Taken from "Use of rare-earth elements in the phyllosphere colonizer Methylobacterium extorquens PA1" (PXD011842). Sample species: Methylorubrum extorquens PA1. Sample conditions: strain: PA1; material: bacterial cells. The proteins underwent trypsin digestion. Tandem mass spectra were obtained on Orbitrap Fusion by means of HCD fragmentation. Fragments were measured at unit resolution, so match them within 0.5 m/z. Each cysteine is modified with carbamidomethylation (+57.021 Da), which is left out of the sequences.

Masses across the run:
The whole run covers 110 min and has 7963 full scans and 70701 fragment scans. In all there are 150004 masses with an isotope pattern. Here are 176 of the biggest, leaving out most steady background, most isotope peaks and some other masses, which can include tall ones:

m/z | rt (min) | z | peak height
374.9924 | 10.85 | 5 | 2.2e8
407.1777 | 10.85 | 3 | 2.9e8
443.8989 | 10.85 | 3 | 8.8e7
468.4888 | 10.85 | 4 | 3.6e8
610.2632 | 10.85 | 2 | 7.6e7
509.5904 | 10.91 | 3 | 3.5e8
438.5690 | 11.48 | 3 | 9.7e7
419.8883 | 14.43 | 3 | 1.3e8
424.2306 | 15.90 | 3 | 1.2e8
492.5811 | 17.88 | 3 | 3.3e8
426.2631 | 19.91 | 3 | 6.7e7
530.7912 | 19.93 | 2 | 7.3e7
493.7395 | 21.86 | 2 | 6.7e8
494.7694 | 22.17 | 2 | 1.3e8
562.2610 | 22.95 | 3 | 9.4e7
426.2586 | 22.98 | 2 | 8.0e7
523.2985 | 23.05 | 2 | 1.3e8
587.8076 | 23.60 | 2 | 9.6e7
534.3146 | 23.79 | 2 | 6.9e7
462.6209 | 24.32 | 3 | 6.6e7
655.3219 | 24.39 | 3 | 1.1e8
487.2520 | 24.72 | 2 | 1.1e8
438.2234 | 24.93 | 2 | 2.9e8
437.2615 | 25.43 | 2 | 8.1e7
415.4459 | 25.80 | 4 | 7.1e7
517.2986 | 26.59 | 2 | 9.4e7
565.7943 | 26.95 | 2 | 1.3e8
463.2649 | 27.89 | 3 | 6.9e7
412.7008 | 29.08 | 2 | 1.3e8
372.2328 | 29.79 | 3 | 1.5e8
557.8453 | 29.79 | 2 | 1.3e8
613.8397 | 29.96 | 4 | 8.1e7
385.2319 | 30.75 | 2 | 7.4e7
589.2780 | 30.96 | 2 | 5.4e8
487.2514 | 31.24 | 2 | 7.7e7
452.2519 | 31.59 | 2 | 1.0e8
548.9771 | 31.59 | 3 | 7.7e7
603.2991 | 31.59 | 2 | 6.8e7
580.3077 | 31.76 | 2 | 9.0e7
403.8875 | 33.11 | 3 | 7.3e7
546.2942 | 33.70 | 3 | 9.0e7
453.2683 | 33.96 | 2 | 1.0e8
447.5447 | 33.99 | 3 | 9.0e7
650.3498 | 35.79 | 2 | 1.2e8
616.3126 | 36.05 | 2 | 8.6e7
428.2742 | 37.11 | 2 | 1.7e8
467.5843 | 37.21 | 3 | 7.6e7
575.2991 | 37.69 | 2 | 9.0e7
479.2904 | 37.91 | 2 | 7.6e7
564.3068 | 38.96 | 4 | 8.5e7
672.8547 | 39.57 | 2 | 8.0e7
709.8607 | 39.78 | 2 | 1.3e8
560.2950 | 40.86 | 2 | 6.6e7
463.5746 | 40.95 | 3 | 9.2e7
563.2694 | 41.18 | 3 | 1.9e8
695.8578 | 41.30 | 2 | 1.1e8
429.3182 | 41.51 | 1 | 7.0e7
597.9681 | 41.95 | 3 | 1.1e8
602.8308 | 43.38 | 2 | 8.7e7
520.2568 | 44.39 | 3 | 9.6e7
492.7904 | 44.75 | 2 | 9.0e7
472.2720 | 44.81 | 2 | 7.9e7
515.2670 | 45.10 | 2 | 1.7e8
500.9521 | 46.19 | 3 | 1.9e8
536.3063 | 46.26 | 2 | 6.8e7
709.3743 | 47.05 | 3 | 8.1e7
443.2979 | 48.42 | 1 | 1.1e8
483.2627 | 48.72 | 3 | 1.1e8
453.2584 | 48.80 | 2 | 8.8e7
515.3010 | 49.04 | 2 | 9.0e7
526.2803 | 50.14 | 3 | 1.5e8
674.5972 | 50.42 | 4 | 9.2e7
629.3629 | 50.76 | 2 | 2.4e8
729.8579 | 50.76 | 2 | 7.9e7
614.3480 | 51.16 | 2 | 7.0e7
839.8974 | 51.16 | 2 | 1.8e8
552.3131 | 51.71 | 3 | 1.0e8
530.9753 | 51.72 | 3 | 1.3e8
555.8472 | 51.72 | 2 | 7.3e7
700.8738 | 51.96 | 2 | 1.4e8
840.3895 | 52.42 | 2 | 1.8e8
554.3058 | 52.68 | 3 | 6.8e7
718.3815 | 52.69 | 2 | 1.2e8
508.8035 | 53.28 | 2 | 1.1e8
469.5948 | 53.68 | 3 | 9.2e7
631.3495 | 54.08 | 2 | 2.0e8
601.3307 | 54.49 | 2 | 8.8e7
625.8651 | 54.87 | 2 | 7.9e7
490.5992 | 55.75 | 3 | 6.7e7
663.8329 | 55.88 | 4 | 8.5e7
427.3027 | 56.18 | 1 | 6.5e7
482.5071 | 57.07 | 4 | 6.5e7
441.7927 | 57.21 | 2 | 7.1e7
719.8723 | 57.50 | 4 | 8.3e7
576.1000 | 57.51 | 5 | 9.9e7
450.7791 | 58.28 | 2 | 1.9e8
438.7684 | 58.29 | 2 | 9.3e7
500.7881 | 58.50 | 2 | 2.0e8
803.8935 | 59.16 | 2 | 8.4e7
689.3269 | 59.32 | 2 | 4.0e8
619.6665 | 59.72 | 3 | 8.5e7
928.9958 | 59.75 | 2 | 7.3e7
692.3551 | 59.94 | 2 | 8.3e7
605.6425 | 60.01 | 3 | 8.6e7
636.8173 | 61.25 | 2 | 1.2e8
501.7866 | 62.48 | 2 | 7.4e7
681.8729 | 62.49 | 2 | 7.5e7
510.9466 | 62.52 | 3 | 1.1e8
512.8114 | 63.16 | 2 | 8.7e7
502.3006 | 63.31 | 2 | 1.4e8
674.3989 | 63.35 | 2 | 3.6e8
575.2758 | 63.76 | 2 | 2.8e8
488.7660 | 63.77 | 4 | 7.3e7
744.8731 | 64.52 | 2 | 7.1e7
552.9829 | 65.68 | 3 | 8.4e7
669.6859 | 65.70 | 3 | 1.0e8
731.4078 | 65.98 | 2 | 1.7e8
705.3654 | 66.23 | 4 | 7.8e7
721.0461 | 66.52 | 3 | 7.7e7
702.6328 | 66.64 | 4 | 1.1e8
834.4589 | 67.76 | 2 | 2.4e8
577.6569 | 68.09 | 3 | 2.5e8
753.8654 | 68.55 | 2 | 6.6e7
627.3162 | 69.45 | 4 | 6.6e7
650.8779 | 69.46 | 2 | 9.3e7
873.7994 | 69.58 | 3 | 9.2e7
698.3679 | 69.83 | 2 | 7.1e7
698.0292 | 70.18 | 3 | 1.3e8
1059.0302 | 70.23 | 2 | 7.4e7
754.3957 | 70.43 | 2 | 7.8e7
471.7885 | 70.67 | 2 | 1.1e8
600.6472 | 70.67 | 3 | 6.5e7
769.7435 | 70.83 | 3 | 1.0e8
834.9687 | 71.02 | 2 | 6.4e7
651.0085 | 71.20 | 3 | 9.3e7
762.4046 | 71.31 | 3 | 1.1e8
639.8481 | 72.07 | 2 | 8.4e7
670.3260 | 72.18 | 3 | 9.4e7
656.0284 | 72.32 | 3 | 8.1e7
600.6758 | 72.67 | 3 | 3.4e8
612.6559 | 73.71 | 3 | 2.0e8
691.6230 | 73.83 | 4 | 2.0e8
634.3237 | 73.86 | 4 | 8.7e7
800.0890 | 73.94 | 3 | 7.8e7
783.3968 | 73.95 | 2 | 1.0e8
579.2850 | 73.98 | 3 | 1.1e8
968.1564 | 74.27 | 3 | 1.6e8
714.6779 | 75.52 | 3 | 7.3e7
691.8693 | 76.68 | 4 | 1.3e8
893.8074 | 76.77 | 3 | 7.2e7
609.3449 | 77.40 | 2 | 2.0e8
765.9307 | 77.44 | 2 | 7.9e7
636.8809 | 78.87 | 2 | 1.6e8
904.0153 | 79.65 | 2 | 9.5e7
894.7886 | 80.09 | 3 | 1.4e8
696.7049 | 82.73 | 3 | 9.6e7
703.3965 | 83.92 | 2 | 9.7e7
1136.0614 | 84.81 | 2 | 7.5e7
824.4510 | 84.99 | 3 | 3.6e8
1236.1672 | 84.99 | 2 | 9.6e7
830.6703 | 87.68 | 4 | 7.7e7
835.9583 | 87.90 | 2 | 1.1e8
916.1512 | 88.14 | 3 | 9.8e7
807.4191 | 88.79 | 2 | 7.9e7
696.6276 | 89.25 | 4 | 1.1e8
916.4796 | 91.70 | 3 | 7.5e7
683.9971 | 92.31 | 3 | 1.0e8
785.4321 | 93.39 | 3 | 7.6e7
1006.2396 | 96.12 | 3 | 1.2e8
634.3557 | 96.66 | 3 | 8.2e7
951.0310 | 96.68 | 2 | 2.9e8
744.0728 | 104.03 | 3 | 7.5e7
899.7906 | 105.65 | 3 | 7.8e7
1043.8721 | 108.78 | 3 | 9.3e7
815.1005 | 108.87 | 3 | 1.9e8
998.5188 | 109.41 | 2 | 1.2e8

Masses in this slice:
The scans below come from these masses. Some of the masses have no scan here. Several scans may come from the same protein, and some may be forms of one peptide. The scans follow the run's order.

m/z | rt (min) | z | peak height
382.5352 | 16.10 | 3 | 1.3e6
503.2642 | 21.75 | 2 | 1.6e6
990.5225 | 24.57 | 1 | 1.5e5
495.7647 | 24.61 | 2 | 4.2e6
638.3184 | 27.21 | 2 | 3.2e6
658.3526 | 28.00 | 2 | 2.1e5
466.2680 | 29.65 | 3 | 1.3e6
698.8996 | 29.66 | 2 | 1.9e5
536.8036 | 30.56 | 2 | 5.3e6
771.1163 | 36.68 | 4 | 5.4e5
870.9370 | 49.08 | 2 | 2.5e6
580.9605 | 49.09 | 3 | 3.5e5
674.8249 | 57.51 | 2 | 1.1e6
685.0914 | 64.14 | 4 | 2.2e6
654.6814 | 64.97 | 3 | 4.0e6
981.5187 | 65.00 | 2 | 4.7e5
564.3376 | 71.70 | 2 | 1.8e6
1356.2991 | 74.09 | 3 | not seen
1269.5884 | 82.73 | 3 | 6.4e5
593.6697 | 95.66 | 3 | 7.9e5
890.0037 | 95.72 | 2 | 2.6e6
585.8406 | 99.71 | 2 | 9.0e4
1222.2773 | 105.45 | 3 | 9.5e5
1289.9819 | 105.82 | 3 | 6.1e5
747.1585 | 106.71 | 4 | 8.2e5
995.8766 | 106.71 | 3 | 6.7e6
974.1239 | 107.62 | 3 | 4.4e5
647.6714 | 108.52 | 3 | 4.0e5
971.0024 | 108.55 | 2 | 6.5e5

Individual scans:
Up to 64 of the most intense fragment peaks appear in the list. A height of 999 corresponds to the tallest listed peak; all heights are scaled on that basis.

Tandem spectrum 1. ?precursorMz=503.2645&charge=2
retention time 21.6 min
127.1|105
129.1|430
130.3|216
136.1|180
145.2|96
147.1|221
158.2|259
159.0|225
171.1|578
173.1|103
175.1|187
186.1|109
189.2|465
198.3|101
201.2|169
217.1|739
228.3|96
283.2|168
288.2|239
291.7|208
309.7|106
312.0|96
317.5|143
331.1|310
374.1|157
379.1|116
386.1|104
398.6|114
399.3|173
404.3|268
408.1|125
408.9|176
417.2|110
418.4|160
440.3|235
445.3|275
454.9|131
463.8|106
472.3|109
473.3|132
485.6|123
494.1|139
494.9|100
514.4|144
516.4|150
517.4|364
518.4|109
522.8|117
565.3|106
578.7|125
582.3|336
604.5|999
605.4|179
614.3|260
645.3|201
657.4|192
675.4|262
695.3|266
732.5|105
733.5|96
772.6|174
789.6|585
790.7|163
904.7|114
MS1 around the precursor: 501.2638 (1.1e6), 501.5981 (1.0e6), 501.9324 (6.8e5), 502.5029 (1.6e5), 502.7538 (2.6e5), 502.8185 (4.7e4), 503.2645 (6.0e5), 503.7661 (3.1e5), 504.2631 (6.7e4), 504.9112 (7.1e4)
First choice: TDNASLSAVK (very high, 99%)
Peak assignments: y6 604.5, b2 217.1, y8 789.6, a2 189.2, y1-18 129.1, y5 517.4, b3 331.1, y4 404.3, y7 675.4, y1 147.1, y7-18 657.4, y6 M+1 605.4, y8 M+1 790.7, a4 374.1, y5 M+1 518.4

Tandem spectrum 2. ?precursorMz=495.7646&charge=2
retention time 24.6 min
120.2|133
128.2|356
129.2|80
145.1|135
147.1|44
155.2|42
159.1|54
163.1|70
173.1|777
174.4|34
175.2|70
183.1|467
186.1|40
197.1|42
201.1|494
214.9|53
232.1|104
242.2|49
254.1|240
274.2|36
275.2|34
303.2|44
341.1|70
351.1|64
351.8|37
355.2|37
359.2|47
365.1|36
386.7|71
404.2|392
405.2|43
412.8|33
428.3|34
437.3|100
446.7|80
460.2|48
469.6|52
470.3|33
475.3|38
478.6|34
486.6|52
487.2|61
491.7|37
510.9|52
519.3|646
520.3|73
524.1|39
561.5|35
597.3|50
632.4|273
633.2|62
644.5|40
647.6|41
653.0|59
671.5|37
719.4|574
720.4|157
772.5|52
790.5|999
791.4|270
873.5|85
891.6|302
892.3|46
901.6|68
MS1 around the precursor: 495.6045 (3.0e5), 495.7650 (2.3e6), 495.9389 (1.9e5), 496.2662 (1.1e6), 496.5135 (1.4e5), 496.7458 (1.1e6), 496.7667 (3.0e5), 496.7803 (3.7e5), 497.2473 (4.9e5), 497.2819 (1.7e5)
First choice: VTASLDTAGR (very high, 99%)
Peak assignments: y8 790.5, a2 173.1, y5 519.3, y7 719.4, b2 201.1, b2-18 183.1, y4 404.2, y9 891.6, y6 632.4, y8 M+1 791.4, b3-18 254.1, y7 M+1 720.4, y2 232.1, y9-18^2+ 437.3, y9-18 873.5, y9^2+ 446.7, y5 M+1 520.3, b4-18 341.1, y1 175.2, y6 M+1 633.2, b4 359.2, y3 303.2, y4 M+1 405.2

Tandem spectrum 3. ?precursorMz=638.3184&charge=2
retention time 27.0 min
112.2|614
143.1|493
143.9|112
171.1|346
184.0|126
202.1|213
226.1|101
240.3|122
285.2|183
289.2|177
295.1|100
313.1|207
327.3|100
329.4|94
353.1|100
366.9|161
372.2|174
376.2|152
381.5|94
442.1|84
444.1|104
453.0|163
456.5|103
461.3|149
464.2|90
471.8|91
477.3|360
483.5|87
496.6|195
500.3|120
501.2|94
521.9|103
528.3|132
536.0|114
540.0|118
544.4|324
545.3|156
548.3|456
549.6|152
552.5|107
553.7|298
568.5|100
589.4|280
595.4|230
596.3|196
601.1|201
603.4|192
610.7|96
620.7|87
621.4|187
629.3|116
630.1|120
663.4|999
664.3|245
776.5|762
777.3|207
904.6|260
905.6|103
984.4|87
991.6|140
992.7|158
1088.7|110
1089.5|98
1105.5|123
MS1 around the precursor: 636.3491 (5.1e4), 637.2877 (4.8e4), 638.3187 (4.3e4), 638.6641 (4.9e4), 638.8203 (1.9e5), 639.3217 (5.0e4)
First choice: GINSQLDATSNR (very high, 99%)
Peak assignments: y6 663.4, y7 776.5, a2 143.1, y5 548.3, y4 477.3, b2 171.1, y10-18^2+ 544.4, y8 904.6, y6 M+1 664.3, b6-18 595.4, y7 M+1 777.3, b3 285.2, y2 289.2, b4 372.2, y8^2+ 453.0, y3 376.2, y9 991.6, y10 1105.5, b5 500.3, parent-18^2+ 629.3, y8 M+1 905.6

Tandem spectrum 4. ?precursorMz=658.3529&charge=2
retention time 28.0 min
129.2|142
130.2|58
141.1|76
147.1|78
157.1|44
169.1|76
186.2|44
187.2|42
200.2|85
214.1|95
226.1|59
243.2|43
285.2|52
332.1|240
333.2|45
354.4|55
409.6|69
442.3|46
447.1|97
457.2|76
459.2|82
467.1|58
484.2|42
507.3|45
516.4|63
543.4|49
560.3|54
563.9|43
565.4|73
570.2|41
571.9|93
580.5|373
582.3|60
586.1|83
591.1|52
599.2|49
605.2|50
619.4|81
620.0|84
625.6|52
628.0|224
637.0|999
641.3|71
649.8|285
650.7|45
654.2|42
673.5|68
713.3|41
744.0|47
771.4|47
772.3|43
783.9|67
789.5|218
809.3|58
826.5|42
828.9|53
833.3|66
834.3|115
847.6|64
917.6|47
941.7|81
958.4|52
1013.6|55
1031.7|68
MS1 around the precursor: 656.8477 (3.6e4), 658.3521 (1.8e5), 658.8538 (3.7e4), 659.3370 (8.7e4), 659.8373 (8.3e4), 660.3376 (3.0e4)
First choice: (carb)-LGANKTQIDGQK (high, 90%)
Peak assignments: y11^2+ 580.5, y3 332.1, y7 789.5, a1 or y1-18 129.2, y4 447.1, b2 214.1, y8^2+ 459.2, y1 147.1, y5 560.3, b3 285.2, y7-18 771.4, y8 917.6, a2 186.2, b1 157.1

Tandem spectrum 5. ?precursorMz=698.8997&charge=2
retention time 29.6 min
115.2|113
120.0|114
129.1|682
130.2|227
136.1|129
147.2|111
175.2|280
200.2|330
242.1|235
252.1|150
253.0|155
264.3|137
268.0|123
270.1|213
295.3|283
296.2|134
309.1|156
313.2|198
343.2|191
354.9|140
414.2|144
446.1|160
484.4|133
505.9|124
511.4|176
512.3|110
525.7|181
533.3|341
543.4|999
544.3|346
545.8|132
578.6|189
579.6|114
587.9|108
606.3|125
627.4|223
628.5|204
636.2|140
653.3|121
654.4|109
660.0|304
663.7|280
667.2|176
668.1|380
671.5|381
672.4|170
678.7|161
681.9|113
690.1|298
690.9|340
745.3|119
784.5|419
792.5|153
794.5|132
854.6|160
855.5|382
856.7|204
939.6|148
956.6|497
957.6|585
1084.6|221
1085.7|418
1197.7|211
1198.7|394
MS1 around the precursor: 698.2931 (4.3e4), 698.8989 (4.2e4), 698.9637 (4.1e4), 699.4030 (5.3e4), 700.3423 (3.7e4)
First choice: AKLQTALQPGVDR (very high, 99%)
Peak assignments: y5 543.4, y9 956.6, y7 784.5, y8 855.5, y6 671.5, y5 M+1 544.3, b2 200.2, parent-18^2+ 690.1, b3-18 295.3, y12^2+ 663.7, y1 175.2, y10 1084.6, y11 1197.7, b3 313.2, y6 M+1 672.4, b8 854.6, y9-17 939.6

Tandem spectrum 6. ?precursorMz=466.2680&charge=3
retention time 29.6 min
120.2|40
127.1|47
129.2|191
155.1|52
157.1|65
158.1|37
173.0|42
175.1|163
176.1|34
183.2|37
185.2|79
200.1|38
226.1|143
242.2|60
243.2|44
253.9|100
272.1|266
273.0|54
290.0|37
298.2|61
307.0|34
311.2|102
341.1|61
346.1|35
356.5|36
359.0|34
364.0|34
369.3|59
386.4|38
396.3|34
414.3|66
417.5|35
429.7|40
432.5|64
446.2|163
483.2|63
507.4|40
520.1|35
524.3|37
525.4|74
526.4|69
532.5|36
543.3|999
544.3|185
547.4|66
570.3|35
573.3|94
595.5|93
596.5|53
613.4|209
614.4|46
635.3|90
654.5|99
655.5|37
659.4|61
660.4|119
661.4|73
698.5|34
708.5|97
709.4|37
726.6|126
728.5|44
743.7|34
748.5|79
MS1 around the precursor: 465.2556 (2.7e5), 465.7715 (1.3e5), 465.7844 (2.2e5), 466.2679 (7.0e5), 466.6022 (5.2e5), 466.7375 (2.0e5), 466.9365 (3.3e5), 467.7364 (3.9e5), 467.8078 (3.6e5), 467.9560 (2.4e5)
The same neutral mass as scan 5, in a different charge state and at about the same time. Recurring here: scan 5's b2, y1 and y5.
First choice: AKLQTALQPGVDR (very high, 98%)
Peak assignments: y5 543.3, b6 613.4, y5 M+1 544.3, y4 446.2, y1 175.1, b7 726.6, y12-18^2+ 654.5, b6 M+1 614.4, b2 200.1, b5-18 524.3

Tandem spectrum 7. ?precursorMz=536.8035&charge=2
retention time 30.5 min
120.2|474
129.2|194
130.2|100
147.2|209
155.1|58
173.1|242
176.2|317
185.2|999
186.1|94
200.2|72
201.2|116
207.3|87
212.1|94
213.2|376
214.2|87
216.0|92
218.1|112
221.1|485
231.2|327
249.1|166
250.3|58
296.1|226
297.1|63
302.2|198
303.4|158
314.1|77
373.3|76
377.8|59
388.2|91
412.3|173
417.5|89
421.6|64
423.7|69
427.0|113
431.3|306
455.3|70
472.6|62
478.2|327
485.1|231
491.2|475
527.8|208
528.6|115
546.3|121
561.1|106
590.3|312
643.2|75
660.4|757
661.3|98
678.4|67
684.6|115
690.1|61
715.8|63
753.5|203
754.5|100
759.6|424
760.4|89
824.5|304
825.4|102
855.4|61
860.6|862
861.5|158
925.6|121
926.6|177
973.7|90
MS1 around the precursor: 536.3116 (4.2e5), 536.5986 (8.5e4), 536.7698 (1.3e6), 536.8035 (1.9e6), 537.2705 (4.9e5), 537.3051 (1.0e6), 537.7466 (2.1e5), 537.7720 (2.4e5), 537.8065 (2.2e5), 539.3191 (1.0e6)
First choice: VLTVNDGAGVK (very high, 99%)
Peak assignments: a2 185.2, y9 860.6, y7 660.4, y8 759.6, b2 213.2, y5 431.3, y1 147.2, parent-18^2+ 527.8, b8-17 753.5, y1-18 129.2, b10 926.6, y9 M+1 861.5, y6 546.3, b8-17 M+1 754.5, y7 M+1 661.3, y10 973.7

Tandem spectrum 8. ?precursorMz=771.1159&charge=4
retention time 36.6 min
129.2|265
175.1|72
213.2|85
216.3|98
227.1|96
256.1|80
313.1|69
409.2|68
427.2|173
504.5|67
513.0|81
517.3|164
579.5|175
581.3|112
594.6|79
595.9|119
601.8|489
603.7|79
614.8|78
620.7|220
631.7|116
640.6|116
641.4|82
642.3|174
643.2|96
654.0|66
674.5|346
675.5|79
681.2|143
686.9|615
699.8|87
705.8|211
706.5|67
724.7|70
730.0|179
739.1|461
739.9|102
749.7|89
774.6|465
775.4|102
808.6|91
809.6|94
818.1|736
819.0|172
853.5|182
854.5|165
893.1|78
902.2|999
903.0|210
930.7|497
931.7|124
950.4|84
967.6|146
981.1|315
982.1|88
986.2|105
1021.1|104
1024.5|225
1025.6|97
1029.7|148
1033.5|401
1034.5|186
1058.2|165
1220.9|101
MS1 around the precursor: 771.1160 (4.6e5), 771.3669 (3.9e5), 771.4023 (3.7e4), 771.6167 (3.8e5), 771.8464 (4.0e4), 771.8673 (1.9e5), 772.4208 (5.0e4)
First choice: SKPEAEPDLGPTGPASAEGEKPGPQSGGYDR (very high, 99%)
Peak assignments: y18^2+ 902.2, y16^2+ 818.1, y21^3+ 686.9, y19^2+ 930.7, y18^3+ 601.8, y15^2+ 774.6, y14^2+ 739.1, y10 1033.5, y13^2+ 674.5, y20^2+ 981.1, b10 1024.5, y19^3+ 620.7, y22^3+ 705.8, y10 M+1 1034.5, y17^2+ 853.5, b6 642.3, y22^2+ 1058.2, y10^2+ 517.3, y21^2+ 1029.7, b9 967.6, b13^2+ 640.6, y11^2+ 581.3, y25^2+ 1220.9, b2 216.3, b10 M+1 1025.6, b6 M+1 643.2, y3^2+ 227.1, b10^2+ 513.0, y18-18^2+ 893.1, y1 175.1, b15^2+ 724.7

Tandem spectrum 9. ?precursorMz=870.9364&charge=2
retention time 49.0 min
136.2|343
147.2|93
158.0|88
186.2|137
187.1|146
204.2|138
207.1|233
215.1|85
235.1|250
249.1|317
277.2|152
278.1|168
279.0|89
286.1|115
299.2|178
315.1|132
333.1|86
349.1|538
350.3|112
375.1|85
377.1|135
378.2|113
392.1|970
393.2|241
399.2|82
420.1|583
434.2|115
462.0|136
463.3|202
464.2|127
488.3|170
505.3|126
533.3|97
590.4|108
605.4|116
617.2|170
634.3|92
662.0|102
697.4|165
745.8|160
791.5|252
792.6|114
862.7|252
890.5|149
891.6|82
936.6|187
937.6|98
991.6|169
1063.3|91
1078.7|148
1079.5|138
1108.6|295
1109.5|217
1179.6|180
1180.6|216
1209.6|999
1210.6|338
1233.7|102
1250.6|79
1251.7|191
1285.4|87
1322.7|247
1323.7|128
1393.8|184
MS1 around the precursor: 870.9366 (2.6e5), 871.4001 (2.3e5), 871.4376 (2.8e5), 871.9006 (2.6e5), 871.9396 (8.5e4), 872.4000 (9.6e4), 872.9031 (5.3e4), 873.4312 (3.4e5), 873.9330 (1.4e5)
First choice: LYDVATSTVNTAATEGK (very high, 99%)
Peak assignments: b3 392.1, Imm-Y 136.2, a2 249.1, y8 791.5, b3 M+1 393.2, a4 463.3, y12 1179.6, y5-17 488.3, y10 991.6, b2 277.2, y9 890.5, y11 1078.7, y2-17 187.1, y2 204.2, y2-18 186.2, y3-18 315.1, y5 505.3, y4 434.2, y8 M+1 792.6, y12^2+ 590.4, y13-17 1233.7, y1 147.2, y3 333.1, y9 M+1 891.6, y13 1250.6

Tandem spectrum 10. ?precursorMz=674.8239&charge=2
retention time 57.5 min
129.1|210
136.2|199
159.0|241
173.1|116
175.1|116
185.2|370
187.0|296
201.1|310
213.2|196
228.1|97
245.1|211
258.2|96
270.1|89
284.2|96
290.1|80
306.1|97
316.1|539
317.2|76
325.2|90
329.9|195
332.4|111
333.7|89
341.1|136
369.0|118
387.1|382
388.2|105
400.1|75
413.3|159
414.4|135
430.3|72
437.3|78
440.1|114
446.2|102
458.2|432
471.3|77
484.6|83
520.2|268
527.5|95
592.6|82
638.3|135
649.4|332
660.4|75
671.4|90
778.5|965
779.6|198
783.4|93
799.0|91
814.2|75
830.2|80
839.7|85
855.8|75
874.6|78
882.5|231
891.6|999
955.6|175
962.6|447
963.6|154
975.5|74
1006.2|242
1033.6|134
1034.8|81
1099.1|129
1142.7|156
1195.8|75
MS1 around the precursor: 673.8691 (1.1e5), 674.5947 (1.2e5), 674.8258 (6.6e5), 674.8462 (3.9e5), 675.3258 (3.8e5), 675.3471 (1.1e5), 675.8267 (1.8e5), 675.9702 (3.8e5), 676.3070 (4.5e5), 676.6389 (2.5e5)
First choice: ADEAAIEETMLR (very high, 99%)
Peak assignments: y7 891.6, y6 778.5, b3 316.1, y8 962.6, b5 458.2, b4 387.1, y5 649.4, b2 187.0, y4 520.2, a2 159.0, y6 M+1 779.6, y8 M+1 963.6, y9 1033.6, b4-18 369.0, y1 175.1, b5-18 440.1, b4 M+1 388.2, y2-18 270.1, y7-17 874.6, y7-18^2+ 437.3, a5 430.3

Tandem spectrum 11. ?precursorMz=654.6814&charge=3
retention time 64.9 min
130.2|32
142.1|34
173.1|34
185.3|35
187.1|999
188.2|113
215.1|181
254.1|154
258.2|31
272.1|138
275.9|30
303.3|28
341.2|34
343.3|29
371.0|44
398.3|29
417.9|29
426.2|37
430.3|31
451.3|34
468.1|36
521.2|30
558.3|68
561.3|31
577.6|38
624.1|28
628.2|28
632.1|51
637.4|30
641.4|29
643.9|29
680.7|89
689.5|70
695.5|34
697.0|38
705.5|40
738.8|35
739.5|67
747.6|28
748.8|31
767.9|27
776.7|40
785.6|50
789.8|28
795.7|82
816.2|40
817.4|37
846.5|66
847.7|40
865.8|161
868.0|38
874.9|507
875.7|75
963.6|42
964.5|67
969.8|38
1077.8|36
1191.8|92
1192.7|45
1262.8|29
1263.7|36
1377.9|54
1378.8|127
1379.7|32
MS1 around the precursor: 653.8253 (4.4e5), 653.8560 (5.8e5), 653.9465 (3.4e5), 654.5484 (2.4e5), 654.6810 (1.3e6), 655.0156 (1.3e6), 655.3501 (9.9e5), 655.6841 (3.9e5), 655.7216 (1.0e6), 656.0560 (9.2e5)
First choice: TIGTLVDADIEEESTKLK (very high, 99%)
Peak assignments: a2 187.1, y16^2+ 874.9, b2 215.1, y16-18^2+ 865.8, b3-18 254.1, b3 272.1, y10 1191.8, y12-18^2+ or y12-17^2+ 680.7, y14^2+ 795.7, y12^2+ 689.5, y12 1377.9, y11^2+ 632.1, y10 M+1 1192.7, y8 963.6, y6 705.5, y1-17 130.2, y7^2+ 417.9, y11 1262.8

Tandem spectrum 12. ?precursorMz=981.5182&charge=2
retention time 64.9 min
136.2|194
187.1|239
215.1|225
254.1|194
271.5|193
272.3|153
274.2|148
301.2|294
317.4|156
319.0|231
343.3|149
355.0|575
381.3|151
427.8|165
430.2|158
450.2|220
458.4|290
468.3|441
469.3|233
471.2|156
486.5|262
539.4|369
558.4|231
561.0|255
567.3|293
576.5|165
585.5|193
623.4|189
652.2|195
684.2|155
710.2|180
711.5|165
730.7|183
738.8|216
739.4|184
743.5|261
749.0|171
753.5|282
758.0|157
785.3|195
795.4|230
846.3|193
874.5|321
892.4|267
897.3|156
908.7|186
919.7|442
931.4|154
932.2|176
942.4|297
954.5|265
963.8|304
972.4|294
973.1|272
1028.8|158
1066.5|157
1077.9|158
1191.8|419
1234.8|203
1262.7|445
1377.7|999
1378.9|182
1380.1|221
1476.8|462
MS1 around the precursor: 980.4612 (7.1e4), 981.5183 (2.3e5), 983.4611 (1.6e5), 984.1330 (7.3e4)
Same neutral mass as scan 11, at another charge and at about the same time. Recurring here: scan 11's b2, b3, y8, y10, y11, y12, y14^2+ and y16^2+.
First choice: TIGTLVDADIEEESTKLK (very high, 99%)
Peak assignments: y12 1377.7, y13 1476.8, y11 1262.7, b5-18 468.3, y10 1191.8, y16^2+ 874.5, y8 963.8, b6-18 567.3, a5 458.4, b8-18 753.5, b5 486.5, a8 743.5, a2 187.1, y14^2+ 795.4, b2 215.1, b6 585.5, y15^2+ 846.3, y12 M+1 1378.9, y5 576.5, y17^2+ 931.4, b3 272.3

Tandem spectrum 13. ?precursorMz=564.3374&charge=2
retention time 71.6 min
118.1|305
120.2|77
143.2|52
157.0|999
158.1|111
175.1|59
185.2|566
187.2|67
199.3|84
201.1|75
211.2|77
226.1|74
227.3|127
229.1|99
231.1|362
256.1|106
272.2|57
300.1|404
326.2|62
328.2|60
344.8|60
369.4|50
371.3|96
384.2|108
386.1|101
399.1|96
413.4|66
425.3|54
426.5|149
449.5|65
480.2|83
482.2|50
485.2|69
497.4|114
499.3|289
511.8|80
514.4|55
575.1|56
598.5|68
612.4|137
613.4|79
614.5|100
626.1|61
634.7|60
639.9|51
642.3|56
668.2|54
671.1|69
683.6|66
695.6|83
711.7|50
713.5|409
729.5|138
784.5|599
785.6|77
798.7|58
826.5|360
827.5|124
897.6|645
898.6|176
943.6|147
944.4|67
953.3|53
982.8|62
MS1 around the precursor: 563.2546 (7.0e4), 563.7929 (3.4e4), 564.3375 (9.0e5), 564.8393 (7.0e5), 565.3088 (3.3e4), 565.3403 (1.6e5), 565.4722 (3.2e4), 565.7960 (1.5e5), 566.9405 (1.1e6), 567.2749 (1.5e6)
First choice: ALDVDKAALLV (very high, 99%)
Peak assignments: a2 157.0, b9 897.6, b8 784.5, b2 185.2, b7 713.5, b3 300.1, y2 231.1, y1 118.1, b9 M+1 898.6, y9 943.6, y7 729.5, y6 614.5, b4 399.1, a4 371.3, b7-18 695.6, b8 M+1 785.6, a3 272.2, b6 642.3, b5 514.4

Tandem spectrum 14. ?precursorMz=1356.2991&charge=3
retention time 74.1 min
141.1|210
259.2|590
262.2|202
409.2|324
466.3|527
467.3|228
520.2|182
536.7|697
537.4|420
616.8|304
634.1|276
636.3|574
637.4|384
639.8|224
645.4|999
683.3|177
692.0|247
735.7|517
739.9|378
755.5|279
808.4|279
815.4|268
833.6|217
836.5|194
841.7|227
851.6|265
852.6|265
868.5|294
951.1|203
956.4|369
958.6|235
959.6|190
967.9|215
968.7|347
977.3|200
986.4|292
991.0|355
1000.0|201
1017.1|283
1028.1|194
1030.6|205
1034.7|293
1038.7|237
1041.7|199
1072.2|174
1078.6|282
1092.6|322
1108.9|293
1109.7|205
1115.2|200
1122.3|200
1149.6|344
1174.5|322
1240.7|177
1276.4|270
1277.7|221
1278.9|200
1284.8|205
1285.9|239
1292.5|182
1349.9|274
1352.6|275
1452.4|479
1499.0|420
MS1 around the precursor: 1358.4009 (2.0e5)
First choice: MKATSDSSTSSGQNWLSVNSSPTNTGYQ(deam)ATQNVVAGFSR (very low, 35%) / MKATSDSSTSSGQNWLSVNSSPTN(deam)TGYQATQNVVAGFSR (very low, 25%) / MKATSDSSTSSGQNWLSVNSSPTNTGYQATQNVVAGFSR isolated at M+1 (very low, 15%)
Peak assignments, taking the likeliest candidate: y6 636.3, y4 466.3, y5 537.4, y11 1149.6, y3 409.2, y10 1078.6, b8 808.4, b14^2+ 692.0, y4 M+1 467.3, b16^2+ 841.7, y12^2+ 639.8, y2 262.2, y19^2+ 1000.0, y5-17 520.2

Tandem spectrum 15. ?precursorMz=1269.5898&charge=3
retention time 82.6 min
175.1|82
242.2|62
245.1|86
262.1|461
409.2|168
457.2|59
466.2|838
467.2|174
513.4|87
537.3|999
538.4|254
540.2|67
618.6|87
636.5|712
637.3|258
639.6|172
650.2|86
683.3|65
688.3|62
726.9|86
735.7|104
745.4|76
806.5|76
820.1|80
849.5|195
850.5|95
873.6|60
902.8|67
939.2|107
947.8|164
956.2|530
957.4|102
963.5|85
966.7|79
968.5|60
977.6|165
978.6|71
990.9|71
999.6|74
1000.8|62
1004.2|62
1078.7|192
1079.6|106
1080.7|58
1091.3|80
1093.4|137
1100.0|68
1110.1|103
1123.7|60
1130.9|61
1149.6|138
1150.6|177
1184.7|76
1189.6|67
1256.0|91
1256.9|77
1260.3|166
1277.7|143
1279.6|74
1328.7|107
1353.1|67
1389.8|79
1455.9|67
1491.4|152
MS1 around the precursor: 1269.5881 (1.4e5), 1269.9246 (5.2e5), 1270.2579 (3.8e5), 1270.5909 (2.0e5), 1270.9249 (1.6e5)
First choice: ATSDSSTSSGQNWLSVNSSPTNTGYQATQNVVAGFSR (high, 90%)
Peak assignments: y5 537.3, y4 466.2, y6 636.5, y18^2+ 956.2, y2 262.1, y6 M+1 637.3, y5 M+1 538.4, y8 849.5, y10 1078.7, y4 M+1 467.2, y12^2+ 639.6, y3 409.2, y9 977.6, y12 1277.7, y11 or y22^2+ 1149.6, y10 M+1 1079.6, y7 735.7, y8 M+1 850.5, b7 650.2, y2-17 245.1, y1 175.1, y21-18^2+ 1091.3, b9-18 806.5, y19^2+ 999.6, y9 M+1 978.6, y21^2+ 1100.0, b3-18 242.2, b12 1123.7

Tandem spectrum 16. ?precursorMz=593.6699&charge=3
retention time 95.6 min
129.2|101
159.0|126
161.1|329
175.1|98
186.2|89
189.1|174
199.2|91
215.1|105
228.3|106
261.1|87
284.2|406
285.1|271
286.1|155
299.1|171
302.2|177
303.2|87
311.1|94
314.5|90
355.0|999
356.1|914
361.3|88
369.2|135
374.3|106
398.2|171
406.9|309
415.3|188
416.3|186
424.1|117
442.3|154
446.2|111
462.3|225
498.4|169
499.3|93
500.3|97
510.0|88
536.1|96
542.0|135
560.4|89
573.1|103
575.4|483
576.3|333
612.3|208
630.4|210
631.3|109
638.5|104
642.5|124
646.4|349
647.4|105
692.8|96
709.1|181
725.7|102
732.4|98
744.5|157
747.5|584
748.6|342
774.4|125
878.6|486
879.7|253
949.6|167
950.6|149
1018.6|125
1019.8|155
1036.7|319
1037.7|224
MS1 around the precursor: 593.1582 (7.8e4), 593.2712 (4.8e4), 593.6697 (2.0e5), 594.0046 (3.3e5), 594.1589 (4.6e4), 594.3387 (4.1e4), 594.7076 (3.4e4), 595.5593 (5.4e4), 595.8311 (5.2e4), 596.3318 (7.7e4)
First choice: TSLLTNISAMTALTTLK (very high, 99%)
Peak assignments: y7 747.5, y8 878.6, y5 575.4, b3-18 284.2, y6 646.4, y7 M+1 748.6, a2 161.1, y10 1036.7, b8-18^2+ 406.9, y8 M+1 879.7, y4 462.3, y10 M+1 1037.7, b6 630.4, b4 415.3, b3 302.2, b2 189.1, b5-18 498.4, y9 949.6, b9-18^2+ 442.3, y10-18 1018.6, b6 M+1 631.3, y7^2+ 374.3, y6 M+1 647.4, y1-18 129.2, y3 361.3

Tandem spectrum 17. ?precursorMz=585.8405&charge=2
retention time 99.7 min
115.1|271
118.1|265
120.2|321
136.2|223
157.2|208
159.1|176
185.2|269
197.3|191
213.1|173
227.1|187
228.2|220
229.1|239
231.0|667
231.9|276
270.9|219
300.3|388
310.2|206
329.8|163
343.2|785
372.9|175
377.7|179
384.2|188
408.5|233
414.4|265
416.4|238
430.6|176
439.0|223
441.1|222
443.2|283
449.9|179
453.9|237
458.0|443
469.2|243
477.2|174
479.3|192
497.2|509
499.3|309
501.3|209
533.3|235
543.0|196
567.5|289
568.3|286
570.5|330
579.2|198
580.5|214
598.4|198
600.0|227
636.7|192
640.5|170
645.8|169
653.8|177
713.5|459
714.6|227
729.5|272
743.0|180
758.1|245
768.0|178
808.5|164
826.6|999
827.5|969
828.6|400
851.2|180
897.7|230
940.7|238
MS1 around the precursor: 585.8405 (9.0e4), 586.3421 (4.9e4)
Compared with scan 13, this peptide measures about 43.01 Da heavier. Shared peaks include scan 13's y1, y2 and y7. Moved by the same mass: scan 13's b2 to 228.2, b3 to 343.2.
First choice: (carb)-ALDVDKAALLV (high, 85%)
Peak assignments: b3 343.2, y2 231.0, y8 828.6, y7 729.5, b1 115.1, y1 118.1, b2 228.2

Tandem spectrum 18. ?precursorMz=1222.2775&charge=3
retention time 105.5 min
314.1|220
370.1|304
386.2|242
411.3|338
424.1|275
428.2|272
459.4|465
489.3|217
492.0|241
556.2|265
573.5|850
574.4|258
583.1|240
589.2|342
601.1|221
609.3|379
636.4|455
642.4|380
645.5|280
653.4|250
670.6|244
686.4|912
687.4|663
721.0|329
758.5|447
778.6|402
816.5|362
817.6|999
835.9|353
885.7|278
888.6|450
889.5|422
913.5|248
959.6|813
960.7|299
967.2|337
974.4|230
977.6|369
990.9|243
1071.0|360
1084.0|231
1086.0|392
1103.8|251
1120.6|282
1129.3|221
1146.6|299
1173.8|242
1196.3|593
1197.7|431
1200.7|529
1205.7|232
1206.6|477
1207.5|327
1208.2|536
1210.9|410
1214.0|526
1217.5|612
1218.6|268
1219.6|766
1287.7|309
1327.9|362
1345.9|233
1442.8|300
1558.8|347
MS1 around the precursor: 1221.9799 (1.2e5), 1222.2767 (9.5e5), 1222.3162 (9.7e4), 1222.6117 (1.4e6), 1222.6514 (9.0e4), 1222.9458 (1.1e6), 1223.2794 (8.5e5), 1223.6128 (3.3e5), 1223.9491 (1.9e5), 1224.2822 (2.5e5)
First choice: TVTLNAASFSALGADATSAANTAVNGDDVAAMINAQLK (high, 90%)
Peak assignments: y7 817.6, y6 686.4, y5 573.5, y9 959.6, y4 459.4, y8 888.6, b8 758.5, y15 1558.8, y14-17 1442.8, y9 M+1 960.7, y5 M+1 574.4, b24^2+ 1103.8, b7-18 653.4, y11 1173.8, y13 1345.9, a13 1205.7

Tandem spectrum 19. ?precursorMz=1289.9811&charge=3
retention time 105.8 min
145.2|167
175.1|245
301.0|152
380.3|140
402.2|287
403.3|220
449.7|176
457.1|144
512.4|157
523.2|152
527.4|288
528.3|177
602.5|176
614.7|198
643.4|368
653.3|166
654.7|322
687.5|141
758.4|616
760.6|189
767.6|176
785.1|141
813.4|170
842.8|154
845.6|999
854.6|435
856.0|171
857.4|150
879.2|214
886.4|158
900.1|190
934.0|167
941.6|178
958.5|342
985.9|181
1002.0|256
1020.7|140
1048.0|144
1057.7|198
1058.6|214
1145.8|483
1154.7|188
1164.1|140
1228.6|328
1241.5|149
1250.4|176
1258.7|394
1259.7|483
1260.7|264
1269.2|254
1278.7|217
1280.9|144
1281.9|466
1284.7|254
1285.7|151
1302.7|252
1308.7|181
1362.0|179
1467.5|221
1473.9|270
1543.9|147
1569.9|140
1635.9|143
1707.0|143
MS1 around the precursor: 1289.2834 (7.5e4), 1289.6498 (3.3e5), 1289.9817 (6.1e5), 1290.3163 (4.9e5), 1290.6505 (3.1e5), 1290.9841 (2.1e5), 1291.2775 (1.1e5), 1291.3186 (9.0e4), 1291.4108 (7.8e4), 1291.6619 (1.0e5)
First choice: TDNASLSAVKDSLGLGSSAVDTAYN(deam)GLNSVLSDLQNLR isolated at M+1 (moderate, 75%) / TDNASLSAVKDSLGLGSSAVDTAYNGLN(deam)SVLSDLQNLR isolated at M+1 (very low, 10%)
Peak assignments, taking the likeliest candidate: y7 845.6, y6 758.4, y11 1258.7, y5 643.4, y8 958.5, y3 or b4 402.2, b13-18 1284.7, b13 1302.7, y1 175.1, b19-18^2+ 879.2, y9 1057.7, b28^2+ 1362.0, y8-17 941.6, y4-18 512.4, y14 1543.9, y15 1707.0

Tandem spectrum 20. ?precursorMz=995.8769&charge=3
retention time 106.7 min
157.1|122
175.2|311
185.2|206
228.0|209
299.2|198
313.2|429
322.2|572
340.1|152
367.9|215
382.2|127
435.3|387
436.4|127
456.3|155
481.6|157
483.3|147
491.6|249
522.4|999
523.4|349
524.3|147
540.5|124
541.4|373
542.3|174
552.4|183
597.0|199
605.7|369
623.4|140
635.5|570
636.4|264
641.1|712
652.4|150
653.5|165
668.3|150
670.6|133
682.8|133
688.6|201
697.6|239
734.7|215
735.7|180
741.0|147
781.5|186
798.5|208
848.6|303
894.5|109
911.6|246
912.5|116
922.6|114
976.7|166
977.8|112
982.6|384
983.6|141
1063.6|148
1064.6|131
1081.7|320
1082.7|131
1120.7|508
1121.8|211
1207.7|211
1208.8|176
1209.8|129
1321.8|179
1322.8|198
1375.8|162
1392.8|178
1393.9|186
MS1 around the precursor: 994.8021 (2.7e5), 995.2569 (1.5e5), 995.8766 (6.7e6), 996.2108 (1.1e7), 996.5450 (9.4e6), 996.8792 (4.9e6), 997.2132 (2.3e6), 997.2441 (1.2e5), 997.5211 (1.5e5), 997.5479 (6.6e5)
First choice: ALQTQQQLAVQALSIANSGSQNVLSLFR (very high, 99%)
Peak assignments: y4 522.4, b12^2+ 641.1, y2 322.2, y5 635.5, y10 1120.7, b3 313.2, y3 435.3, b9 982.6, b10^2+ 541.4, y4 M+1 523.4, b10 1081.7, y1 175.2, y7 848.6, y5 M+1 636.4, b8 911.6, y6^2+ 367.9, y6 734.7, y10 M+1 1121.8, y11 1207.7, b7 798.5, b2 185.2, b7-17 781.5, b13 1393.9, y12 1321.8, y13 1392.8, y11 M+1 1208.8, y8 976.7, b6-17 653.5, b13-18 or y13-17 1375.8, b6-18 652.4, y9 1063.6, b14^2+ 741.0, b9 M+1 983.6, b10 M+1 1082.7, y3 M+1 436.4, b8 M+1 912.5, y8 M+1 977.8, b8-17 894.5

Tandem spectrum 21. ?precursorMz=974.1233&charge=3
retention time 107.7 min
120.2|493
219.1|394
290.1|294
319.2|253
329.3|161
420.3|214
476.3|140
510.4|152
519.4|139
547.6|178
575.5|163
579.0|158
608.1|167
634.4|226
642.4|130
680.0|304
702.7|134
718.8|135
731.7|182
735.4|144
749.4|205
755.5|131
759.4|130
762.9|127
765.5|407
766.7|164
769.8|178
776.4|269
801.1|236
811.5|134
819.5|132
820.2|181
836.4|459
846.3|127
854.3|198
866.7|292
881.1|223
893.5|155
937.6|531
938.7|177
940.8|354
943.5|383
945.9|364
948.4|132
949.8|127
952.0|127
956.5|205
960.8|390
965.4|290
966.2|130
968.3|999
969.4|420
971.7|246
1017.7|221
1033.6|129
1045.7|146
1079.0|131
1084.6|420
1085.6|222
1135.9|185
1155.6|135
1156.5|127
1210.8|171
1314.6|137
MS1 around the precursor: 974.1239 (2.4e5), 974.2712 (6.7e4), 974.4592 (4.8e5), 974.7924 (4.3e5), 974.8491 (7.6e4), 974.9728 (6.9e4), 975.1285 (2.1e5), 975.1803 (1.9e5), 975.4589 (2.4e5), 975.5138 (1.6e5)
First choice: FAAADVGFGTFSGFMTGTAFTAMDVTTAK (high, 90%)
Peak assignments: parent-18^3+ 968.3, y9 937.6, Imm-F 120.2, y8 or b9 836.4, y10 1084.6, y7 765.5, b2 219.1, b3 290.1, y3 319.2, y6 634.4, y10 M+1 1085.6, y4 420.3, y9 M+1 938.7, b6 575.5, b5 476.3, y5 519.4, y11 1155.6

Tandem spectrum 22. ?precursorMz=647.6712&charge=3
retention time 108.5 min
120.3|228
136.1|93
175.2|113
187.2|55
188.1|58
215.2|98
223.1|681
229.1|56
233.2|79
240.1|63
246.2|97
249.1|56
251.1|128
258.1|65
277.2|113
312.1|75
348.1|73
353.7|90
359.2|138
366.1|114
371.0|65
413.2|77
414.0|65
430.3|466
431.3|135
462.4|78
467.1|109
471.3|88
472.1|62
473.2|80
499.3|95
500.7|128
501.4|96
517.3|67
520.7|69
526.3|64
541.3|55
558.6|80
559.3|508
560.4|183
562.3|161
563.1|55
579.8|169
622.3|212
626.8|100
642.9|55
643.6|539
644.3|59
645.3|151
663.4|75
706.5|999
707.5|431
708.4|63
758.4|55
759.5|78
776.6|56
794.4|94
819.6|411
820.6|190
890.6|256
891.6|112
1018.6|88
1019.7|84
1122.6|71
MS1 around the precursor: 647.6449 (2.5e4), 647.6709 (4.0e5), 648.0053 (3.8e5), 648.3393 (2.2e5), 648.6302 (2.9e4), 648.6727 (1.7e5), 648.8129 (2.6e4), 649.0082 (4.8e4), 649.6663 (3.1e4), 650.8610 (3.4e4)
First choice: SYDTLTLEQALFEALAR (very high, 99%)
Peak assignments: y6 706.5, a2 223.1, y5 559.3, y4 430.3, y6 M+1 707.5, y7 819.6, y8 890.6, y7 M+1 820.6, y5 M+1 560.4, b5-18 or b10^2+ 562.3, y3 359.2, y4 M+1 431.3, b2 251.1, b3 366.1, y1 175.2, y8 M+1 891.6, b4 467.1, y2 246.2, b7 794.4, Imm-Y 136.1, y6^2+ 353.7, y9 1018.6, b2-18 233.2, b8^2+ 462.4, y4-17 413.2, b3-18 348.1, b10 1122.6, b9-18^2+ 517.3, b9^2+ 526.3, y2-17 229.1, y5-18 541.3

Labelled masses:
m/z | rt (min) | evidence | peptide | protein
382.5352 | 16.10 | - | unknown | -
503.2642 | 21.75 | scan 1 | TDNASLSAVK | Flagellin (A0A2N9AY27)
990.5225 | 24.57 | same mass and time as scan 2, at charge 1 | VTASLDTAGR | Flagellin (A0A2N9AY27)
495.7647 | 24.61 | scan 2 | VTASLDTAGR | Flagellin (A0A2N9AY27)
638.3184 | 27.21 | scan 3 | GINSQLDATSNR | Flagellin (A0A2N9AY27)
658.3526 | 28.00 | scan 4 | (carb)-LGANKTQIDGQK | Flagellin (A0A2N9AY27)
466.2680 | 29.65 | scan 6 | AKLQTALQPGVDR | Flagellin (A0A2N9AY27)
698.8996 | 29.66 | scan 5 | AKLQTALQPGVDR | Flagellin (A0A2N9AY27)
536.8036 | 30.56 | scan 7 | VLTVNDGAGVK | Flagellin (A0A2N9AY27)
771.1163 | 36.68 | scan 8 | SKPEAEPDLGPTGPASAEGEKPGPQSGGYDR | Uncharacterized protein (A0A1S1P0F8)
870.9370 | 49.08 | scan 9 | LYDVATSTVNTAATEGK | Flagellin (A0A2N9AY27)
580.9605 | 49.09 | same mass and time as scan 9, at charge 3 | LYDVATSTVNTAATEGK | Flagellin (A0A2N9AY27)
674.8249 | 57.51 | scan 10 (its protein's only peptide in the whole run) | ADEAAIEETMLR | DUF3253 domain-containing protein (A0A1S1P6W3) (rests on one peptide)
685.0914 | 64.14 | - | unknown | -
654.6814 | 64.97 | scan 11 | TIGTLVDADIEEESTKLK | Flagellin (A0A2N9AY27)
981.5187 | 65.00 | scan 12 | TIGTLVDADIEEESTKLK | Flagellin (A0A2N9AY27)
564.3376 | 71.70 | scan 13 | ALDVDKAALLV | Tellurite resistance protein TerB (A0A1S1P0Y4)
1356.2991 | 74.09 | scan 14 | MKATSDSSTSSGQNWLSVNSSPTNTGYQ(deam)ATQNVVAGFSR (only a guess) | Flagellin (A0A2N9AY27), if the peptide is right
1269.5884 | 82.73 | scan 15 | ATSDSSTSSGQNWLSVNSSPTNTGYQATQNVVAGFSR | Flagellin (A0A2N9AY27)
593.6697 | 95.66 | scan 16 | TSLLTNISAMTALTTLK | Flagellin (A0A2N9AY27)
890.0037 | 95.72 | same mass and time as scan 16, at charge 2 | TSLLTNISAMTALTTLK | Flagellin (A0A2N9AY27)
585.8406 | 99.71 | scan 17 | (carb)-ALDVDKAALLV | Tellurite resistance protein TerB (A0A1S1P0Y4)
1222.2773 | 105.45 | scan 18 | TVTLNAASFSALGADATSAANTAVNGDDVAAMINAQLK | Flagellin (A0A2N9AY27)
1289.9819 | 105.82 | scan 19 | TDNASLSAVKDSLGLGSSAVDTAYN(deam)GLNSVLSDLQNLR isolated at M+1 (uncertain) | Flagellin (A0A2N9AY27)
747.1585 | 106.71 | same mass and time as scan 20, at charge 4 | ALQTQQQLAVQALSIANSGSQNVLSLFR | Flagellin (A0A2N9AY27)
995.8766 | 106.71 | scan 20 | ALQTQQQLAVQALSIANSGSQNVLSLFR | Flagellin (A0A2N9AY27)
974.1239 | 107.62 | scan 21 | FAAADVGFGTFSGFMTGTAFTAMDVTTAK | Flagellin (A0A2N9AY27)
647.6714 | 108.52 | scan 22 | SYDTLTLEQALFEALAR | Tellurite resistance protein TerB (A0A1S1P0Y4)
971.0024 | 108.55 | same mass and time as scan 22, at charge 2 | SYDTLTLEQALFEALAR | Tellurite resistance protein TerB (A0A1S1P0Y4)

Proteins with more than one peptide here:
- Scans 1, 2, 3, 4, 5, 6, 7, 9, 11, 12, 15, 16, 18, 19, 20 and 21: 14 peptides of Flagellin (TK0001_5657, A0A2N9AY27, Methylorubrum extorquens). These scans cover residues 2-30, 55-105, 121-157, 177-193, 279-288, 316-393, 516-527 and 540-585 of its 585 residues. Scan 14 may belong here too.
- Scans 13, 17 and 22: 2 peptides of Tellurite resistance protein TerB (BK022_23580, A0A1S1P0Y4, Methylorubrum extorquens). These scans cover residues 63-79 and 134-144 of its 144 residues.